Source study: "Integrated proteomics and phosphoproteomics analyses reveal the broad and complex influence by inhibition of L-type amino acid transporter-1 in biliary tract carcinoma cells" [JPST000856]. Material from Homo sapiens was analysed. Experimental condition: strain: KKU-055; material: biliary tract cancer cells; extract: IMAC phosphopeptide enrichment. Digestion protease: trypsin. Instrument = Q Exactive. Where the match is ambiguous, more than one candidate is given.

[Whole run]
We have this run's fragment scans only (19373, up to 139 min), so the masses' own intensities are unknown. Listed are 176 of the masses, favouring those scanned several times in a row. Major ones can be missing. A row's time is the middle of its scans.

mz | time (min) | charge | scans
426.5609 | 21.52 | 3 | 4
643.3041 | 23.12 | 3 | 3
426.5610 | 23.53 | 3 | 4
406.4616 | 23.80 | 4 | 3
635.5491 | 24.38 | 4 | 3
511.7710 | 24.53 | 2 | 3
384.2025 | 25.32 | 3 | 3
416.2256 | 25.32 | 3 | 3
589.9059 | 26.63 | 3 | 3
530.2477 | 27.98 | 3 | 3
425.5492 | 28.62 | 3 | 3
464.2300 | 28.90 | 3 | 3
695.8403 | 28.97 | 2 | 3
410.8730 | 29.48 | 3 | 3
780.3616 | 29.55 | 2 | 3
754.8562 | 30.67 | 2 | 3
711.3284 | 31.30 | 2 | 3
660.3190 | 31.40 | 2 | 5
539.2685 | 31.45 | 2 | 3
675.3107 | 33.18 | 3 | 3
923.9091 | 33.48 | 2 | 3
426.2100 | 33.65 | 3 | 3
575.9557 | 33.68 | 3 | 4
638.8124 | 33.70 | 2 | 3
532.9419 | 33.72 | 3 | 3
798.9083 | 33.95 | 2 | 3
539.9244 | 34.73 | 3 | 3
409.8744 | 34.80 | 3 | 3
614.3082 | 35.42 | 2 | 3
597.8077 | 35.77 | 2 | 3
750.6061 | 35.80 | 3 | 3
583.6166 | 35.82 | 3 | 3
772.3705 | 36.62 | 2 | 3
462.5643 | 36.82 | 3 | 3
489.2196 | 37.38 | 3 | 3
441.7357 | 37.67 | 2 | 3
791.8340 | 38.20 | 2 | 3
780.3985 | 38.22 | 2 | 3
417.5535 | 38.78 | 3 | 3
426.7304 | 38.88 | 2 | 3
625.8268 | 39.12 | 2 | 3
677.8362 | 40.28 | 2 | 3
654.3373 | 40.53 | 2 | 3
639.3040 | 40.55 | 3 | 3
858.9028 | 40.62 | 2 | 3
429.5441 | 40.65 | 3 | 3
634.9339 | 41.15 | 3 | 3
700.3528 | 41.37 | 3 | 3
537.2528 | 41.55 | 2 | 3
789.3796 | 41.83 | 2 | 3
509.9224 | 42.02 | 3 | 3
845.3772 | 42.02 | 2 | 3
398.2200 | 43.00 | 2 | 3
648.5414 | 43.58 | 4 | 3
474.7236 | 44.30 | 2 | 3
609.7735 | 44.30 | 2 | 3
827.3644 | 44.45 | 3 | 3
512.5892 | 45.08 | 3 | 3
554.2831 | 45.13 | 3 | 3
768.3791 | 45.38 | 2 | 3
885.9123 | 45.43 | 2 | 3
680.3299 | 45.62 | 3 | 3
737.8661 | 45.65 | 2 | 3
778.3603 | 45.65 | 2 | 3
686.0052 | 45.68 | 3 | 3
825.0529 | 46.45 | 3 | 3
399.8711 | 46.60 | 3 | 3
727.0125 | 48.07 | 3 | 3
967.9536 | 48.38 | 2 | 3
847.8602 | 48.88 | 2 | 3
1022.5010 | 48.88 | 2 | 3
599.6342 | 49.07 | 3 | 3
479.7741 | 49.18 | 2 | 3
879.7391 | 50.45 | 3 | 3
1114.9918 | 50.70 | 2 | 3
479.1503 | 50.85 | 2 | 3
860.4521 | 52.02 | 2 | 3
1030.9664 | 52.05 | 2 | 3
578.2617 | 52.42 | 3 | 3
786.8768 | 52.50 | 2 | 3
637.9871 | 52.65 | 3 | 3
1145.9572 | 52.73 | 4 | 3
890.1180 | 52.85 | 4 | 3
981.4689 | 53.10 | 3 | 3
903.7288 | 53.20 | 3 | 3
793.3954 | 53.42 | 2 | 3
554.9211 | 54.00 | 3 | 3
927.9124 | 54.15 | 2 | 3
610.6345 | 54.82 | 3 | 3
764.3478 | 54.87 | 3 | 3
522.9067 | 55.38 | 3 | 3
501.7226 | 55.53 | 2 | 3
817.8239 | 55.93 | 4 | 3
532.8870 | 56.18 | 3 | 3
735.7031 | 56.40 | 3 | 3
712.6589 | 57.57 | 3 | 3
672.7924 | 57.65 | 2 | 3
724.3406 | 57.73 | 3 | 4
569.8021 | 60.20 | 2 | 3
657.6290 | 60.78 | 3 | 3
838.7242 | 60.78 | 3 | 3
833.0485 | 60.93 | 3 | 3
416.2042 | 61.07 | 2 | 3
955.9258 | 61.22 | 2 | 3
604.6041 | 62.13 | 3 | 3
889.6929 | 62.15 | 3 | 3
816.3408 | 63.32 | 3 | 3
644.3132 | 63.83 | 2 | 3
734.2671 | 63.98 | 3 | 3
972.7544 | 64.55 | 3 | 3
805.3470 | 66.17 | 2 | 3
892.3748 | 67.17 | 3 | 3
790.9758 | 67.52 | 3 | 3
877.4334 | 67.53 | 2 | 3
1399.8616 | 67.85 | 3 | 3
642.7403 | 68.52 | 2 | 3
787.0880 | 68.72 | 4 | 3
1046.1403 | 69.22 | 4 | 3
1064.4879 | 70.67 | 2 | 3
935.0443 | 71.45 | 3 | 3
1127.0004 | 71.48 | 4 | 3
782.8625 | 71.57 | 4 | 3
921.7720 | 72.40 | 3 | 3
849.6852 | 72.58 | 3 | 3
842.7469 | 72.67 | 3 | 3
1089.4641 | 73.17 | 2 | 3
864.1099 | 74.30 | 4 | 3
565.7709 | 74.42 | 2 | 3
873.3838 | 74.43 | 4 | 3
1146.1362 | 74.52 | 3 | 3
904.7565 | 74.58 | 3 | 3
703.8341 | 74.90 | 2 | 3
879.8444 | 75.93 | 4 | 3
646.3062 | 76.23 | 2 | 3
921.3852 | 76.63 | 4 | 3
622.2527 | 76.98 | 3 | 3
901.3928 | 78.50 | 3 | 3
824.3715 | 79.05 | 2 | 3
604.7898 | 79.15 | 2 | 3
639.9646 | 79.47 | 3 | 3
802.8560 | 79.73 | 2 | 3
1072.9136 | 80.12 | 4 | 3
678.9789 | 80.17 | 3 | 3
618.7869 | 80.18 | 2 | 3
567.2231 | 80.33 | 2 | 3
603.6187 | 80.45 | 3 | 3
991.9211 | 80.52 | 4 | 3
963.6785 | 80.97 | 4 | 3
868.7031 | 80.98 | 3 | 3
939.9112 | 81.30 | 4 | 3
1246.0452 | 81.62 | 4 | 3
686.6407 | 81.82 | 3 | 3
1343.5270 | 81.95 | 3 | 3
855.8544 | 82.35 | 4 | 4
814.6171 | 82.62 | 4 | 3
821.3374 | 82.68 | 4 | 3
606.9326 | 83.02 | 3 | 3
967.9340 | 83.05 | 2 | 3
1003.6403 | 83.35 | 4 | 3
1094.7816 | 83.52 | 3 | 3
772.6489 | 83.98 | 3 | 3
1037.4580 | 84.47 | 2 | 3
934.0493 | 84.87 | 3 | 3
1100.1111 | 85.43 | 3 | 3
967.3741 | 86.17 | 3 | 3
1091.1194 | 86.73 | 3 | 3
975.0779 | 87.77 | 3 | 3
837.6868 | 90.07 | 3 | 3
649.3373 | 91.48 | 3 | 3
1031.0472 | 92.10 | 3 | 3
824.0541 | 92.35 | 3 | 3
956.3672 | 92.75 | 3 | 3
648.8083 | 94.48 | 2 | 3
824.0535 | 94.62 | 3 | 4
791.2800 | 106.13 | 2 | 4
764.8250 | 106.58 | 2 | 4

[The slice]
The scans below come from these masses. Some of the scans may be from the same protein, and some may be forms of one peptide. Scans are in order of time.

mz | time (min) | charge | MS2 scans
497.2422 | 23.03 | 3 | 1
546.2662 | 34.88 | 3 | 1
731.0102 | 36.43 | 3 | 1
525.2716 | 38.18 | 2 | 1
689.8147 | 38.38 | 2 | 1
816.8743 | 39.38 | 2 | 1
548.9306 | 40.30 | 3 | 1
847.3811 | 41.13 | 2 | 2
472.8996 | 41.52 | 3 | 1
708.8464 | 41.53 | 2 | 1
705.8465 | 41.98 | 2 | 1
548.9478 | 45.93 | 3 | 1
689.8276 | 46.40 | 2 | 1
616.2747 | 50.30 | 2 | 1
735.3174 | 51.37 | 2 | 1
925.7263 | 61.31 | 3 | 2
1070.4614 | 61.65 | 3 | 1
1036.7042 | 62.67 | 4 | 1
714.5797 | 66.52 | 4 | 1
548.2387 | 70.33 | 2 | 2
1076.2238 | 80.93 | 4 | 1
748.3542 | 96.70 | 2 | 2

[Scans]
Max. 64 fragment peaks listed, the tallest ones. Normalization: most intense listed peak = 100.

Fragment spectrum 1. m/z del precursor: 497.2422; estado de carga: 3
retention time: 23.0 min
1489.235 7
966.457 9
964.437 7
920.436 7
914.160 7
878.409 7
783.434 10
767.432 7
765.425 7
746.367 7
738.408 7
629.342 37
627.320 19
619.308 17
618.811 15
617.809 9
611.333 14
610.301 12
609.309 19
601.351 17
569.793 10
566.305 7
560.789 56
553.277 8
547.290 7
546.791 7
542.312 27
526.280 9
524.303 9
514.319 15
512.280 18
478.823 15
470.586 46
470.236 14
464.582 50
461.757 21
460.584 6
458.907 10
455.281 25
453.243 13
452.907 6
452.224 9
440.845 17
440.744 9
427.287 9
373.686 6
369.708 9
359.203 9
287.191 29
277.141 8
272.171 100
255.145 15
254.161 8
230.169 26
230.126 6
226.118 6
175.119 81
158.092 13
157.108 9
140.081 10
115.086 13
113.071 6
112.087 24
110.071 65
Ranked matches:
- (tmt)-GPASSHRES(ph)PR (very high)
Annotation:
imm. H 110.071
imm. R-17 112.087
y1-18 157.108
y1-17 158.092
y1 175.119
cleaved tag 230.169
y2-18 254.161
y2-17 255.145
y2 272.171
b1 287.191
a3 427.287
b7-17^2 453.243
b3 455.281
b7^2 461.757
precursor-98^3 464.582
y4-98 470.236
a4 514.319
b4-18 524.303
b8^2 526.280
b4 542.312
y10-98^2 553.277
b9-98^2 560.789
a5 601.351
b10-98^2 609.309
b5-18 611.333
b5 629.342

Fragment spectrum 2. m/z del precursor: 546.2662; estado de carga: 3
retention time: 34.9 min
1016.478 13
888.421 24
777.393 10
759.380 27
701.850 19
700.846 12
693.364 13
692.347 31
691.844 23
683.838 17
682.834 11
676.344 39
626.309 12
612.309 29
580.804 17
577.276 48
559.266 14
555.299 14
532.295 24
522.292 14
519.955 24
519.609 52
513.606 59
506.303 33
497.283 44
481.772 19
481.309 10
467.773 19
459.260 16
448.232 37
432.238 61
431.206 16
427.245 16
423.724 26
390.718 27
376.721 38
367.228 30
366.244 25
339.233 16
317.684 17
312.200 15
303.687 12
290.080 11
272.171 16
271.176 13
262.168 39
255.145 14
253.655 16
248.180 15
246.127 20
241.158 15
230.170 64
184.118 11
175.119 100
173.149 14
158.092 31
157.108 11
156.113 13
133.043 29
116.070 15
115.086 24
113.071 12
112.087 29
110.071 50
Ranked matches:
- (tmt)-HRQET(ph)VEC(cam)LR (very high)
Annotation:
imm. H 110.071
imm. R-17 112.087
imm. C(cam) 133.043
y1-18 157.108
y1-17 158.092
y1 175.119
b1^2 184.118
cleaved tag 230.170
b2-17^2 253.655
b2^2 262.168
y2-17 271.176
int(EC(cam)) 290.080
b3-17^2 317.684
a1 339.233
b1 367.228
b4^2 390.718
y3-17 431.206
b5-98^2 432.238
y3 448.232
b6-98^2 481.772
b2-17 506.303
precursor-98^3 513.606
y4-18 559.266
y4 577.276
b8-98^2 626.309
y5 676.344
y6-98 759.380
y7-98 888.421
y8-98 1016.478

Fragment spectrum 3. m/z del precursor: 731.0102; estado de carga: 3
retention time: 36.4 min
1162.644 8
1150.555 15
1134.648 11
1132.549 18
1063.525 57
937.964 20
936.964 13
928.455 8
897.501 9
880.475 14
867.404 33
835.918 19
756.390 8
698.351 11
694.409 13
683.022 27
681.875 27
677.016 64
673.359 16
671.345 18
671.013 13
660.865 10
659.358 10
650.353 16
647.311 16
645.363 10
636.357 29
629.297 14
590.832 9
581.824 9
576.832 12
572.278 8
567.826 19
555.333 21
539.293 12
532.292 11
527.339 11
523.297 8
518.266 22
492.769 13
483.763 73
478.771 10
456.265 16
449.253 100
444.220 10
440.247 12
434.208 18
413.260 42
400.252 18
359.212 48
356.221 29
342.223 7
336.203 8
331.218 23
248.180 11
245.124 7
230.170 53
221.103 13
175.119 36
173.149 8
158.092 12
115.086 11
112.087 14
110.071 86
Ranked matches:
- (tmt)-EPVRADS(ph)PVHM(ox)EQQSR (very high)
Annotation:
imm. H 110.071
imm. R-17 112.087
y1-17 158.092
y1 175.119
cleaved tag 230.170
y2-17 245.124
a1 331.218
b4^2 356.221
b1 359.212
b6-18^2 440.247
b6^2 449.253
b2 456.265
b7-98^2 483.763
y4 518.266
a3 527.339
b8-98^2 532.292
int(PVRAD) 539.293
b3 555.333
b8-18^2 572.278
b9-98^2 581.824
y5-18 629.297
y5 647.311
b10-98^2 650.353
b4-17 694.409
precursor-98^3 698.351
y7-64 867.404
b6-17 880.475
b6 897.501
y9-64 1063.525
b9-98 1162.644

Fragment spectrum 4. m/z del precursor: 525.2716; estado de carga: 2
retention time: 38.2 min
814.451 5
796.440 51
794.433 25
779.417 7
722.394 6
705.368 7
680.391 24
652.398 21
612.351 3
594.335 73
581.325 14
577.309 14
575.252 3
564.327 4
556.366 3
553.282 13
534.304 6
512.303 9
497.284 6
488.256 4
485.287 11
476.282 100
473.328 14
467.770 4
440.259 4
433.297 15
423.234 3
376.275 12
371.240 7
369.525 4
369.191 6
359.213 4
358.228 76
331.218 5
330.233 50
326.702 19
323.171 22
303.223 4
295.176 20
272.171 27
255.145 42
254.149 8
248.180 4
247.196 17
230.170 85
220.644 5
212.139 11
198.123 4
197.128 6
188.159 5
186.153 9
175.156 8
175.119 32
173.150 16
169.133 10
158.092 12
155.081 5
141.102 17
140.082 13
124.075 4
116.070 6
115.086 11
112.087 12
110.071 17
Ranked matches:
- (tmt)-QPGS(ph)VPR (very high)
Annotation:
imm. R-17 112.087
int(PG) 155.081
y1-17 158.092
int(VP-28) 169.133
y1 175.119
int(VP) 197.128
cleaved tag 230.170
y2-17 255.145
y2 272.171
a1 330.233
b1 358.228
y3 371.240
y4-98 440.259
precursor-98^2 476.282
y5-98 497.284
b3 512.303
b4-98 581.325
y6-98 594.335
b5-98 680.391

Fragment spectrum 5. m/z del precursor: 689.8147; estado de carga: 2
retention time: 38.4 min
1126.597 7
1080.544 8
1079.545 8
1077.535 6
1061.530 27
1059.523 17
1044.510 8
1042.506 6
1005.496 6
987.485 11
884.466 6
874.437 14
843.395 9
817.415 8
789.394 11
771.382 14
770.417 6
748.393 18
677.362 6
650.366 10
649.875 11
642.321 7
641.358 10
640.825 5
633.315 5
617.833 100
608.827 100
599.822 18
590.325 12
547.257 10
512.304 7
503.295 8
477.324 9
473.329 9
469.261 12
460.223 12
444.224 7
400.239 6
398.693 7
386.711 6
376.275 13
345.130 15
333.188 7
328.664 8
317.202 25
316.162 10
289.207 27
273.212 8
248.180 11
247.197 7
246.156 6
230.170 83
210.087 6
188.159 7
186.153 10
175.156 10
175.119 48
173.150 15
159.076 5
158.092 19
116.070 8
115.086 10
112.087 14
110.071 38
Ranked matches:
- (tmt)-SM(ox)S(ph)ASSGLSAR (very high)
Annotation:
imm. R-17 112.087
y1-17 158.092
y1 175.119
cleaved tag 230.170
y2 246.156
a1 289.207
y3-17 316.162
b1 317.202
y3 333.188
b2-64 400.239
y5 503.295
y6 590.325
precursor-98^2 640.825
y7 677.362
y8 748.393
y9-98 817.415

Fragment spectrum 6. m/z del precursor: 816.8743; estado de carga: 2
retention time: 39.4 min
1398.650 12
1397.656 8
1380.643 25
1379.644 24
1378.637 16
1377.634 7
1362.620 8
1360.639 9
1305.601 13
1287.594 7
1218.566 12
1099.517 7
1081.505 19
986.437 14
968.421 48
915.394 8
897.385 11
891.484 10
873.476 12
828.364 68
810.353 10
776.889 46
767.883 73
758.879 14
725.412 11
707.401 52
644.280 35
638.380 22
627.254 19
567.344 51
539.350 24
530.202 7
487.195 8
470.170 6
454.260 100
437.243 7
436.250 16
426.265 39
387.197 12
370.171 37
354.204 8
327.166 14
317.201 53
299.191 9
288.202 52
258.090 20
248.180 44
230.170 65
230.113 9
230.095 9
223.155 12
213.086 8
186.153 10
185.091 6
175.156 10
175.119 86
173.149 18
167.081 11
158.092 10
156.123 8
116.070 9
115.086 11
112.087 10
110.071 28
Ranked matches:
- (tmt)-SHIAS(ph)PSPC(cam)PDR (high)
- (tmt)-SHIASPS(ph)PC(cam)PDR (very low)
Annotation for the leading candidate:
imm. H 110.071
imm. R-17 112.087
y1-17 158.092
int(PS-18) 167.081
y1 175.119
int(PS) 185.091
int(PD) 213.086
int(PC(cam)-28) 230.095
cleaved tag 230.170
int(PC(cam)) 258.090
b1 317.201
y3-17 370.171
y3 387.197
a2 426.265
b2-18 436.250
b2 454.260
int(PC(cam)PD) 470.170
y4-17 530.202
a3 539.350
b3 567.344
y5-17 627.254
b4 638.380
y5 644.280
b5-98 707.401
precursor-98^2 767.883
y7-18 810.353
y7 828.364
b7-98 891.484
y8-98 897.385
y9-98 968.421
y10-98 1081.505
y11-98 1218.566
b11-98 1360.639

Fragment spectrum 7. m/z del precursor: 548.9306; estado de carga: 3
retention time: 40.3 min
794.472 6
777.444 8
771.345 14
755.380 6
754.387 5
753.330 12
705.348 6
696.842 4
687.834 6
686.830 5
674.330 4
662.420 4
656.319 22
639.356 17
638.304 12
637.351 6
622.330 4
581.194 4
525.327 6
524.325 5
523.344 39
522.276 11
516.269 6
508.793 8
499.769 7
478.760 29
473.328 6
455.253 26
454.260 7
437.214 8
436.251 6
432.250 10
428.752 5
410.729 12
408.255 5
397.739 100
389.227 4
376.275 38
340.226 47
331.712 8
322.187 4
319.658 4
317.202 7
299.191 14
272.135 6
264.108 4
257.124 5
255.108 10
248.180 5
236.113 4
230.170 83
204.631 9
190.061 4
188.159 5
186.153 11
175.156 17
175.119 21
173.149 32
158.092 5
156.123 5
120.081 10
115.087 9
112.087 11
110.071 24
Ranked matches: not identified

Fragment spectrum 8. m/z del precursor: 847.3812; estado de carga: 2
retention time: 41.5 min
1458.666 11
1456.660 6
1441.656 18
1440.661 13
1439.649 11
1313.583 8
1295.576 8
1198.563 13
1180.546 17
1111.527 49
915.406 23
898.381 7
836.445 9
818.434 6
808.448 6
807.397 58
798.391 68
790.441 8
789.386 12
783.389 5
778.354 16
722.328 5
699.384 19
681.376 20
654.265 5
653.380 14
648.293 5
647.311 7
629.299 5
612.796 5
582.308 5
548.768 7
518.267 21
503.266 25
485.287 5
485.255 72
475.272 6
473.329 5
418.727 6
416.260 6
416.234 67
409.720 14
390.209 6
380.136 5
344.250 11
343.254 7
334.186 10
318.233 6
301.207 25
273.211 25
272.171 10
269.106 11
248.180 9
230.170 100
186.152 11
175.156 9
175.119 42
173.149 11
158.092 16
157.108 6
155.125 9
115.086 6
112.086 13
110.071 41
Relative to scan 3, the neutral mass is about 497.26 Da lighter. The peaks in common include scan 3's y1, y4 and y5.
Ranked matches:
- (tmt)-ADS(ph)PVHMEQQSR (very high)
Annotation:
imm. H 110.071
imm. R-17 112.086
y1-18 157.108
y1-17 158.092
y1 175.119
cleaved tag 230.170
int(HM) 269.106
a1 273.211
b1 301.207
int(PVH) 334.186
y3 390.209
b6-98^2 409.720
b2 416.234
b3-98 485.255
y4 518.267
b4-98 582.308
y5-18 629.299
y5 647.311
y11-98^2 648.293
b5-98 681.376
int(PVHMEQ) 722.328
y6 778.354
precursor-98^2 798.391
b6-98 818.434
y7-17 898.381
y7 915.406
y9 1111.527
y10-98 1180.546
y11-98 1295.576

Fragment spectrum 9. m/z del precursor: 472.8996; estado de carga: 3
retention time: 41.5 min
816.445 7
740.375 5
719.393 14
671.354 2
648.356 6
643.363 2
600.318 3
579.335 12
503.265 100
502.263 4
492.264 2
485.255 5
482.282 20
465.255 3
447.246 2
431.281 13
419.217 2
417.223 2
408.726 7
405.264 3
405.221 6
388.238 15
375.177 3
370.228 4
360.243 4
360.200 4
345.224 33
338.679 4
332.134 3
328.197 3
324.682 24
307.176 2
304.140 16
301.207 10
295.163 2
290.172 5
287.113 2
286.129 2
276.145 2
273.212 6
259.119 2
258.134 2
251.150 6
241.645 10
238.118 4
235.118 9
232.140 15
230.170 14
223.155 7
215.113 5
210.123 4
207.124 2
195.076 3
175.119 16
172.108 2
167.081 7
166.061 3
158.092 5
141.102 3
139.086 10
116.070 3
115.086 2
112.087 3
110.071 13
Ranked matches:
- (tmt)-ASDPAS(ph)PHIGR (very high)
Annotation:
imm. H 110.071
imm. R-17 112.087
y1-17 158.092
y1 175.119
int(PH-28) 207.124
y2-17 215.113
int(HI-28) 223.155
cleaved tag 230.170
y2 232.140
int(PH) 235.118
y4^2 241.645
int(HI) 251.150
a1 273.212
y5^2 290.172
b1 301.207
y6-98^2 324.682
y3-17 328.197
y3 345.224
y7-98^2 360.200
a2 360.243
b2-18 370.228
b2 388.238
int(PHIG) 405.221
y8-98^2 408.726
y4-17 465.255
y4 482.282
b3-18 485.255
b3 503.265
y5 579.335
b4 600.318
a5 643.363
y6-98 648.356
b5 671.354
y7-98 719.393
b6-98 740.375
y8-98 816.445

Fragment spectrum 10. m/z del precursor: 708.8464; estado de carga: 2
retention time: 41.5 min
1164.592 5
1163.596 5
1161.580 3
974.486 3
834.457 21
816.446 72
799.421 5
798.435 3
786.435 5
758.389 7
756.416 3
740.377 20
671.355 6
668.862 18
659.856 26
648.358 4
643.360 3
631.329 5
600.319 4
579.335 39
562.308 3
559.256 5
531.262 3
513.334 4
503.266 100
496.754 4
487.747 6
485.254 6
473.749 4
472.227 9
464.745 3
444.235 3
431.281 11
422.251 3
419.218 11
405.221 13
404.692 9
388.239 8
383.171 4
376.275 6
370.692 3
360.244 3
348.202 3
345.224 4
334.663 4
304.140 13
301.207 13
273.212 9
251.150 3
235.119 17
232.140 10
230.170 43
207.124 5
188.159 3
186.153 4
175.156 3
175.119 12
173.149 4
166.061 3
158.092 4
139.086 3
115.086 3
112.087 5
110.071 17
Same neutral mass as scan 9, at another charge and at about the same time. Recurring here: that scan's b2, b3, b4, b5, y1, y2, y3 and y5.
Ranked matches:
- (tmt)-ASDPAS(ph)PHIGR (very high)
Annotation:
imm. H 110.071
imm. R-17 112.087
y1-17 158.092
y1 175.119
int(PH-28) 207.124
cleaved tag 230.170
y2 232.140
int(PH) 235.119
int(HI) 251.150
a1 273.212
b1 301.207
y3 345.224
int(PHI) 348.202
a2 360.244
b2 388.239
int(PHIG) 405.221
b3-18 485.254
b8-98^2 487.747
b3 503.266
y5-17 562.308
y5 579.335
b4 600.319
a5 643.360
y6-98 648.358
precursor-98^2 659.856
b5 671.355
b6-98 740.377
y8-98 816.446
b8-98 974.486

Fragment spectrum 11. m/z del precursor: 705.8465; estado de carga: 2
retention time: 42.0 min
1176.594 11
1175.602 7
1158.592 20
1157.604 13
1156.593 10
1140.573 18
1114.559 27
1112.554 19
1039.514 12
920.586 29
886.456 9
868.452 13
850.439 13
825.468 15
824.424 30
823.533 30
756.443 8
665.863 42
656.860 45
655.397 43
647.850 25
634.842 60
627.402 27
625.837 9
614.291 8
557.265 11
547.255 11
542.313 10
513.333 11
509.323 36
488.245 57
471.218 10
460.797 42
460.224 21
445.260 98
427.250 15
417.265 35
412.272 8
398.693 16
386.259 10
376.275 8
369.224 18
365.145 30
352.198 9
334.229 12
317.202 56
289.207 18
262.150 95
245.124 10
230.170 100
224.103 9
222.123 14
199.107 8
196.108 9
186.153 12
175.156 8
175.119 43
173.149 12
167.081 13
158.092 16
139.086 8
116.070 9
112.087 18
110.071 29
Ranked matches:
- (tmt)-SQPLTS(ph)PESR (very high)
Annotation:
imm. R-17 112.087
y1-17 158.092
y1 175.119
cleaved tag 230.170
y2-17 245.124
y2 262.150
a1 289.207
b1 317.202
a2 417.265
b2-18 427.250
b2 445.260
y4-17 471.218
y4 488.245
b3 542.313
y5-98 557.265
a4 627.402
b4 655.397
precursor-98^2 656.860
b5 756.443
b6-98 825.468
y8-98 868.452

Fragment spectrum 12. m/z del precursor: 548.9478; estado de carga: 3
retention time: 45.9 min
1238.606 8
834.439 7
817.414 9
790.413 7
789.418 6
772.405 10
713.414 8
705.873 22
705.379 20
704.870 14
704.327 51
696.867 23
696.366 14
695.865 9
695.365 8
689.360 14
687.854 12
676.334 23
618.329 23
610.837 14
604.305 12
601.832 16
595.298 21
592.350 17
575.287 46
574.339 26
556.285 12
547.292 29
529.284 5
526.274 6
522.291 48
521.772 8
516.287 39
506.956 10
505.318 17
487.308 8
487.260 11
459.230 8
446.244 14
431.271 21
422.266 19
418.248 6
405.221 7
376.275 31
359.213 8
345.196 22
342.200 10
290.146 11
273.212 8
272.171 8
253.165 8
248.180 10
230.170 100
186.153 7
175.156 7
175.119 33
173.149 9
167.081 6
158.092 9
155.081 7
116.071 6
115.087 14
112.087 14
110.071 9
Ranked matches:
- (tmt)-DTEELRS(ph)EK(tmt) (very high)
Annotation:
imm. R-17 112.087
cleaved tag 230.170
y2^2 253.165
b1 345.196
y1 376.275
a2 418.248
y5-98^2 422.266
b2 446.244
b6^2 487.260
y2-18 487.308
y2 505.318
precursor-98^3 516.287
b7-98^2 521.772
a3 547.292
y3-98 574.339
b3 575.287
y8-98^2 601.832
a4 676.334
b4 704.327
a5 789.418
b5 817.414

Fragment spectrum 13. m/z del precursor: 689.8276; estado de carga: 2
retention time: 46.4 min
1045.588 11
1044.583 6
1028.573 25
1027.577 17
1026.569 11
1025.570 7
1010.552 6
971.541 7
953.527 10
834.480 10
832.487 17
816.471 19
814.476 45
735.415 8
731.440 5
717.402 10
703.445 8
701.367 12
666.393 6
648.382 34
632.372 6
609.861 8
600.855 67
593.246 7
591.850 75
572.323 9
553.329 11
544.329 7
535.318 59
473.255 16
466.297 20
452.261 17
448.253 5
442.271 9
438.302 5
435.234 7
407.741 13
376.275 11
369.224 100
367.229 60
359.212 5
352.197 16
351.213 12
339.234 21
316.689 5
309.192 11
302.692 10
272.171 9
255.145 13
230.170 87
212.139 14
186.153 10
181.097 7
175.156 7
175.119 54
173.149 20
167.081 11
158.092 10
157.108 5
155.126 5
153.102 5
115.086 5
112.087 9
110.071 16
Ranked matches:
- (tmt)-HVS(ph)PVT(ph)PPR (very high)
Annotation:
imm. H 110.071
imm. R-17 112.087
y1-18 157.108
y1-17 158.092
y1 175.119
cleaved tag 230.170
y2-17 255.145
y2 272.171
b4-98^2 316.689
a1 339.234
y3-18 351.213
y3-17 352.197
b1 367.229
y3 369.224
a2 438.302
y4-98 452.261
b2 466.297
b3-98 535.318
b4-98 632.372
y6-98 648.382
b5-98 731.440

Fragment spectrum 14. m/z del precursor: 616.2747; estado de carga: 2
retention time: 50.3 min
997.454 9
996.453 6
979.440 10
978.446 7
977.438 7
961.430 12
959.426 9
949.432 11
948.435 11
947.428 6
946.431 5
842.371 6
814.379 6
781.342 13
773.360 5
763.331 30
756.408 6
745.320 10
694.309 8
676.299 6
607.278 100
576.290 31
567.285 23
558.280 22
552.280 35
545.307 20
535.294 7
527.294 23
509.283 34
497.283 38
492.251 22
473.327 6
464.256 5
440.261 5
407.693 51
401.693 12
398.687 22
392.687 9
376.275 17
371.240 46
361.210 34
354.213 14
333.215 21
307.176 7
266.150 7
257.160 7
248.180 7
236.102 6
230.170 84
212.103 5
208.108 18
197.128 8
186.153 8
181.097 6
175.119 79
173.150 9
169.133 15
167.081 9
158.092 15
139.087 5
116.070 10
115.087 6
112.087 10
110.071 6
Ranked matches:
- (tmt)-MMDSS(ph)PVR (very high)
Annotation:
imm. R-17 112.087
y1-17 158.092
int(PV-28) 169.133
y1 175.119
int(PV) 197.128
cleaved tag 230.170
y2-17 257.160
a1 333.215
y3-17 354.213
b1 361.210
y3 371.240
y4-98 440.261
a2 464.256
b2 492.251
y5-98 527.294
precursor-98^2 567.285
b3 607.278
b4-18 676.299
b4 694.309
b5-98 763.331
y7-98 773.360

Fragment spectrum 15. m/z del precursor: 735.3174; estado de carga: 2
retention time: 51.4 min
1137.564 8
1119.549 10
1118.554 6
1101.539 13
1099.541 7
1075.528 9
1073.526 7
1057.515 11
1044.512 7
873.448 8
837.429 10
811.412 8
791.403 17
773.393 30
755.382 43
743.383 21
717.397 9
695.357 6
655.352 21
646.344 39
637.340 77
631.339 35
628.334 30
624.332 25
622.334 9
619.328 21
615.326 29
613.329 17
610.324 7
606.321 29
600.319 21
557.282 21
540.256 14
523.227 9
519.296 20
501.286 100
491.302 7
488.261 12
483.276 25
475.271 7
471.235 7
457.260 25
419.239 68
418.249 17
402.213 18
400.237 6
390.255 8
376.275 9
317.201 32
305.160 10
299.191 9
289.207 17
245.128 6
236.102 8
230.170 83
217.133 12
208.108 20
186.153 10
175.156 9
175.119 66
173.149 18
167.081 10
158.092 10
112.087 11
Ranked matches:
- (tmt)-STTPTS(ph)S(ph)PFR (low)
- (tmt)-STT(ph)PTSS(ph)PFR (very low)
Annotation for the leading candidate:
imm. R-17 112.087
y1-17 158.092
y1 175.119
cleaved tag 230.170
a1 289.207
y2-17 305.160
b1 317.201
a2 390.255
b2-18 400.237
y3-17 402.213
b2 418.249
y3 419.239
y4-98 488.261
a3 491.302
b3-18 501.286
b3 519.296
b5 717.397

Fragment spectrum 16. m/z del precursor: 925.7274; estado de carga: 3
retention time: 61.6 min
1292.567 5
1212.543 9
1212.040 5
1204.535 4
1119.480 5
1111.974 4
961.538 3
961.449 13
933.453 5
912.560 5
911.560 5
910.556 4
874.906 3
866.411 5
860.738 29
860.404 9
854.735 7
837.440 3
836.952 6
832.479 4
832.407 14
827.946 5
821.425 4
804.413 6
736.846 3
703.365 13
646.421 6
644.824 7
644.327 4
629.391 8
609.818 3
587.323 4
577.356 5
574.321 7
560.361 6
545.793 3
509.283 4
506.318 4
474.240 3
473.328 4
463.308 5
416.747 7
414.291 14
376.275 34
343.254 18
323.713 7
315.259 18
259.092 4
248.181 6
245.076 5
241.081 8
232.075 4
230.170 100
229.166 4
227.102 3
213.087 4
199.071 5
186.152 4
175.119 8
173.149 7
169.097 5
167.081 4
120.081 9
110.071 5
Ranked matches: none found

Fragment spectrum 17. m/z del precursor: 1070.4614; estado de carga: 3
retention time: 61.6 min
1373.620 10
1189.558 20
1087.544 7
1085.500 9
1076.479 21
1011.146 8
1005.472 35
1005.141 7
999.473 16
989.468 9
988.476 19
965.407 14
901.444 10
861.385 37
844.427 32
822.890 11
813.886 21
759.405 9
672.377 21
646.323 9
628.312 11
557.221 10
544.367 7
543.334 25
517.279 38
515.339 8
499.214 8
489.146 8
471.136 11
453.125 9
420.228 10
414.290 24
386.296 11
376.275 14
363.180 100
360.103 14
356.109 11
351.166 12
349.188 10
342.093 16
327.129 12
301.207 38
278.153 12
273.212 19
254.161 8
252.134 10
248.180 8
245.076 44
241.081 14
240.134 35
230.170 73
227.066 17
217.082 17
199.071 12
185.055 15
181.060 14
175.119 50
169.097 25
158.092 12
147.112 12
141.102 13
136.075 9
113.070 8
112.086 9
Ranked matches:
- (tmt)-ALEEGDGSVSGSS(ph)PRS(ph)DISQPASQDGMR (low)
- (tmt)-ALEEGDGSVS(ph)GSS(ph)PRSDISQPASQDGMR (very low)
- (tmt)-ALEEGDGSVSGS(ph)S(ph)PRSDISQPASQDGMR (very low)
- (tmt)-ALEEGDGSVS(ph)GSSPRS(ph)DISQPASQDGMR (very low)
Annotation for the leading candidate:
imm. R-17 112.086
int(PA-28) 141.102
y1-17 158.092
int(PA) 169.097
y1 175.119
cleaved tag 230.170
int(PR) 254.161
a1 273.212
b1 301.207
y3 363.180
a2 386.296
b2 414.290
int(PASQD) 499.214
a3 515.339
b3 543.334
b4 672.377
y15-98^2 813.886
b6 844.427
y8 861.385
b7 901.444
b8 988.476
y10 1076.479
b9 1087.544
y11 1189.558
y13-98 1373.620

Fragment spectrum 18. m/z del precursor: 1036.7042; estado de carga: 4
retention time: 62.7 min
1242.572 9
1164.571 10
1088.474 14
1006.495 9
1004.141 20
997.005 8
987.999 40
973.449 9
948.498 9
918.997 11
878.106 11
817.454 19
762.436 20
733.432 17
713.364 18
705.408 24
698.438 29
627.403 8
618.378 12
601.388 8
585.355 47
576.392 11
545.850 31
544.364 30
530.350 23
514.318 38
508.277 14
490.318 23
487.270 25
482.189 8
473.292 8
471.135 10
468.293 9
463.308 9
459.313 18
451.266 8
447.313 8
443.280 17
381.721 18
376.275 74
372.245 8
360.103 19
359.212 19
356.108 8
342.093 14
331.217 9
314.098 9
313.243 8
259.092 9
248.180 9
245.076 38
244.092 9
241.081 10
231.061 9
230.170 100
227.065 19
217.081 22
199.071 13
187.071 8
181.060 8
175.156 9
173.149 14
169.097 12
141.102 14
Ranked matches:
- (tmt)-EQPEMEDANS(ph)EK(tmt)S(ph)INEENGEVSEDQSQNK(tmt) as its M+2 isotope (moderate)
- (tmt)-EQPEMEDANS(ph)EK(tmt)SINEEN(deam)GEVS(ph)EDQSQNK(tmt) as its M+1 isotope (very low)
Annotation for the leading candidate:
cleaved tag 230.170
a1 331.217
b1 359.212
y1 376.275
y2-17 473.292
b2 487.270
y2 490.318
y3 618.378
y4 705.408
b4 713.364
y6 948.498
b6 973.449
b7 1088.474
y8 1164.571

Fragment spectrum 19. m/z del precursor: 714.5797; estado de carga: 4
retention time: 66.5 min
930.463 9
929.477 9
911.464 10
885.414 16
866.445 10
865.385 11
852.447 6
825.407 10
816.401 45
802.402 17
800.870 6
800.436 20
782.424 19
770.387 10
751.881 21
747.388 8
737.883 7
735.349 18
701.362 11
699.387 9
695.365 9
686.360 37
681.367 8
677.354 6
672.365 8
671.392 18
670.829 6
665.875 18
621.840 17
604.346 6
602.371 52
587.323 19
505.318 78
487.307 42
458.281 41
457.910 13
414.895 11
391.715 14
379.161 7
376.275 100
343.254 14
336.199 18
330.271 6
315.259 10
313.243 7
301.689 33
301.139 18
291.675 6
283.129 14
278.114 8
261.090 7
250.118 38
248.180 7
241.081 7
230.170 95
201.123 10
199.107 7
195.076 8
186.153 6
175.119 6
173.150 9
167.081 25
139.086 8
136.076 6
Ranked matches:
- (tmt)-IDENS(ph)DK(tmt)EMEVEES(ph)PEK(tmt) (very high)
Annotation:
cleaved tag 230.170
int(EM) 261.090
y3^2 301.689
a1 315.259
y4-98^2 336.199
b1 343.254
y1 376.275
b2 458.281
y2-18 487.307
y2 505.318
b3 587.323
y3 602.371
b7-98^2 621.840
b7^2 670.829
y4-98 671.392
b8-98^2 686.360
b4 701.362
b8^2 735.349
int(K(tmt)EME) 747.388
b9-98^2 751.881
b5-98 770.387
y5-98 800.436
b9^2 800.870
b10-98^2 816.401
b10^2 865.385
b6-98 885.414
y6-98 929.477
b12-98^2 930.463

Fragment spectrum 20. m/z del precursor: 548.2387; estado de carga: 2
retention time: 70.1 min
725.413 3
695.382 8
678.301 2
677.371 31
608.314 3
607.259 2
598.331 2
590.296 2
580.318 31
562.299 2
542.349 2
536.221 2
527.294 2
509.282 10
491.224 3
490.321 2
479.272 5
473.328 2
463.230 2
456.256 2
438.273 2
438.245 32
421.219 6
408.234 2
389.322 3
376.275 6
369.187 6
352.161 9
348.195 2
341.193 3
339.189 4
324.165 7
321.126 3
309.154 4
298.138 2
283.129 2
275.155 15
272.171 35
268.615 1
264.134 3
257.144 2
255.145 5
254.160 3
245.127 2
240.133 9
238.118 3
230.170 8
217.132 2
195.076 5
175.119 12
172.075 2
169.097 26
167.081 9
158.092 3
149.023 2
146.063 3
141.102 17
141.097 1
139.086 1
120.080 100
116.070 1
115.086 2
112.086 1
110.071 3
Ranked matches:
- (ac)-MFPAAPS(ph)PR (very high)
Annotation:
imm. R-17 112.086
imm. F 120.080
int(PA-28) 141.102
a1 146.063
y1-17 158.092
int(PA) 169.097
y1 175.119
int(FP-28) 217.132
int(PAA) 240.133
int(FP) 245.127
y2-18 254.160
y2-17 255.145
y4^2 268.615
y2 272.171
b2 321.126
y7-98^2 339.189
y3-98 341.193
y4-98 438.245
y5-98 509.282
y4 536.221
y6-98 580.318
y5 607.259
y7-98 677.371
y6 678.301

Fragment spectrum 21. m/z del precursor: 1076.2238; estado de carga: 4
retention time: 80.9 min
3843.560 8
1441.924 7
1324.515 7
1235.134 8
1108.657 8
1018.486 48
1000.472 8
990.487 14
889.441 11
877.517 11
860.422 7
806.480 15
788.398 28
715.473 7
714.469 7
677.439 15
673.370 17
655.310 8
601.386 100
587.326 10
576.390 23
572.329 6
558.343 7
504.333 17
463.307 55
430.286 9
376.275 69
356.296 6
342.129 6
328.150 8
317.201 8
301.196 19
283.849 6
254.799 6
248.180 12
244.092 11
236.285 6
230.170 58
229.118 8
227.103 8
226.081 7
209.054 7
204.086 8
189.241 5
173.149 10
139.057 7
Ranked matches:
- (tmt)-SLQDDTEPENGS(ph)DISSAENEQTEADQAT(ph)AAETLSK(tmt) as its M+2 isotope (very low)
- (tmt)-SLQDDTEPENGSDIS(ph)SAENEQTEADQAT(ph)AAETLSK(tmt) as its M+2 isotope (very low)
- (tmt)-SLQDDTEPENGSDISS(ph)AENEQTEADQAT(ph)AAETLSK(tmt) as its M+2 isotope (very low)
- (tmt)-SLQDDTEPENGS(ph)DIS(ph)SAENEQTEADQATAAETLSK(tmt) as its M+2 isotope (very low)
Annotation for the leading candidate:
int(EP) 227.103
int(DI) 229.118
cleaved tag 230.170
int(QD) 244.092
b1 317.201
int(TEP) 328.150
y1 376.275
b2 430.286
y2 463.307
b3 558.343
y3 576.390
b4 673.370
y4 677.439
b5 788.398
y5 806.480
y6 877.517
b6 889.441
a7 990.487
b7-18 1000.472
b7 1018.486

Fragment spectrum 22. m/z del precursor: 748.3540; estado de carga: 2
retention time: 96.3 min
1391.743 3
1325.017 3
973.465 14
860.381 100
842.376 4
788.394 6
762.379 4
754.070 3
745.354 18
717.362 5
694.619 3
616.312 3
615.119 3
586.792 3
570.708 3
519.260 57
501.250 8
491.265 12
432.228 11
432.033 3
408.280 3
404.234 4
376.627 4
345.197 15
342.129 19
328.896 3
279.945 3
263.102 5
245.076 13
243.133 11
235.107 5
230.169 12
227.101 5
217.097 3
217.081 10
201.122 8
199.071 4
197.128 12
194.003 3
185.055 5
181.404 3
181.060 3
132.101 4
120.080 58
Ranked matches:
- (tmt)-N(deam)SSPEDLFDEI (very high)
Annotation:
imm. F 120.080
y1 132.101
int(ED-28) 217.081
int(PE) 227.101
cleaved tag 230.169
int(FD-28) 235.107
y2-18 243.133
int(ED) 245.076
int(FD) 263.102
int(PED) 342.129
b1 345.197
a2 404.234
b2 432.228
a3 491.265
b3-18 501.250
b3 519.260
b4 616.312
a5 717.362
b5 745.354
b6-18 842.376
b6 860.381
b7 973.465

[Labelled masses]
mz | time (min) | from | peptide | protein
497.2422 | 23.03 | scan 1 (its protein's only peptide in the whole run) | (tmt)-GPASSHRES(ph)PR | MBLAC1 (rests on one peptide)
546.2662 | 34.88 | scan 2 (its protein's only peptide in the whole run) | (tmt)-HRQET(ph)VEC(cam)LR | CAMK2G (rests on one peptide)
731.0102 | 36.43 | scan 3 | (tmt)-EPVRADS(ph)PVHM(ox)EQQSR | MED26
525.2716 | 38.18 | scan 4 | (tmt)-QPGS(ph)VPR | ADAM9
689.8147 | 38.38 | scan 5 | (tmt)-SM(ox)S(ph)ASSGLSAR | CDC42BPA
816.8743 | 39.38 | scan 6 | (tmt)-SHIAS(ph)PSPC(cam)PDR (site uncertain) | OFD1
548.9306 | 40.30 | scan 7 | unknown | -
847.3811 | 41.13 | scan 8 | (tmt)-ADS(ph)PVHMEQQSR | MED26
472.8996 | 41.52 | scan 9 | (tmt)-ASDPAS(ph)PHIGR | SVIL
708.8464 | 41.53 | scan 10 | (tmt)-ASDPAS(ph)PHIGR | SVIL
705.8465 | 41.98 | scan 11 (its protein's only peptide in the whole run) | (tmt)-SQPLTS(ph)PESR | UTRN (rests on one peptide)
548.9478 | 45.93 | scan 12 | (tmt)-DTEELRS(ph)EK(tmt) | CDC42BPA
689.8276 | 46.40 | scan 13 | (tmt)-HVS(ph)PVT(ph)PPR | ADAM9
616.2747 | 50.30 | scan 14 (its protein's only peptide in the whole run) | (tmt)-MMDSS(ph)PVR | PTPN21 (rests on one peptide)
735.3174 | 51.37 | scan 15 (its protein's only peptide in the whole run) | (tmt)-STTPTS(ph)S(ph)PFR (site uncertain) | PRRC2C (rests on one peptide)
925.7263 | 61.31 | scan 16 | unknown | -
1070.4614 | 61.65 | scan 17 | (tmt)-ALEEGDGSVSGSS(ph)PRS(ph)DISQPASQDGMR (site uncertain) | FNBP4
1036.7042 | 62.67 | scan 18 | (tmt)-EQPEMEDANS(ph)EK(tmt)S(ph)INEENGEVSEDQSQNK(tmt) as its M+2 isotope (uncertain) | PRP4K, if the peptide is right
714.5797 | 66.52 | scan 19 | (tmt)-IDENS(ph)DK(tmt)EMEVEES(ph)PEK(tmt) | FNBP4
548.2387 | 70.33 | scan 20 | (ac)-MFPAAPS(ph)PR | NUP133
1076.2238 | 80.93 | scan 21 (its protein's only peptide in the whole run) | (tmt)-SLQDDTEPENGS(ph)DISSAENEQTEADQAT(ph)AAETLSK(tmt) as its M+2 isotope (only a guess) | ARFGEF1, if the peptide is right (rests on one peptide)
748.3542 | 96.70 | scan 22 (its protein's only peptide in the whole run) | (tmt)-N(deam)SSPEDLFDEI | XRCC4 (rests on one peptide)

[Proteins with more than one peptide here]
- Scans 3 and 8: 2 peptides of Mediator of RNA polymerase II transcription subunit 26 (MED26, O95402). These scans cover residues 441-456 of its 600 residues.
- Scans 4 and 13: 2 peptides of Disintegrin and metalloproteinase domain-containing protein 9 (ADAM9, Q13443). These scans cover residues 749-764 of its 819 residues.
- Scans 5 and 12: 2 peptides of Serine/threonine-protein kinase MRCK alpha (CDC42BPA, Q5VT25). These scans cover residues 934-942 and 1627-1637 of its 1732 residues.
- Scans 17 and 19: 2 peptides of Formin-binding protein 4 (FNBP4, Q8N3X1). These scans cover residues 420-447 and 495-511 of its 1017 residues.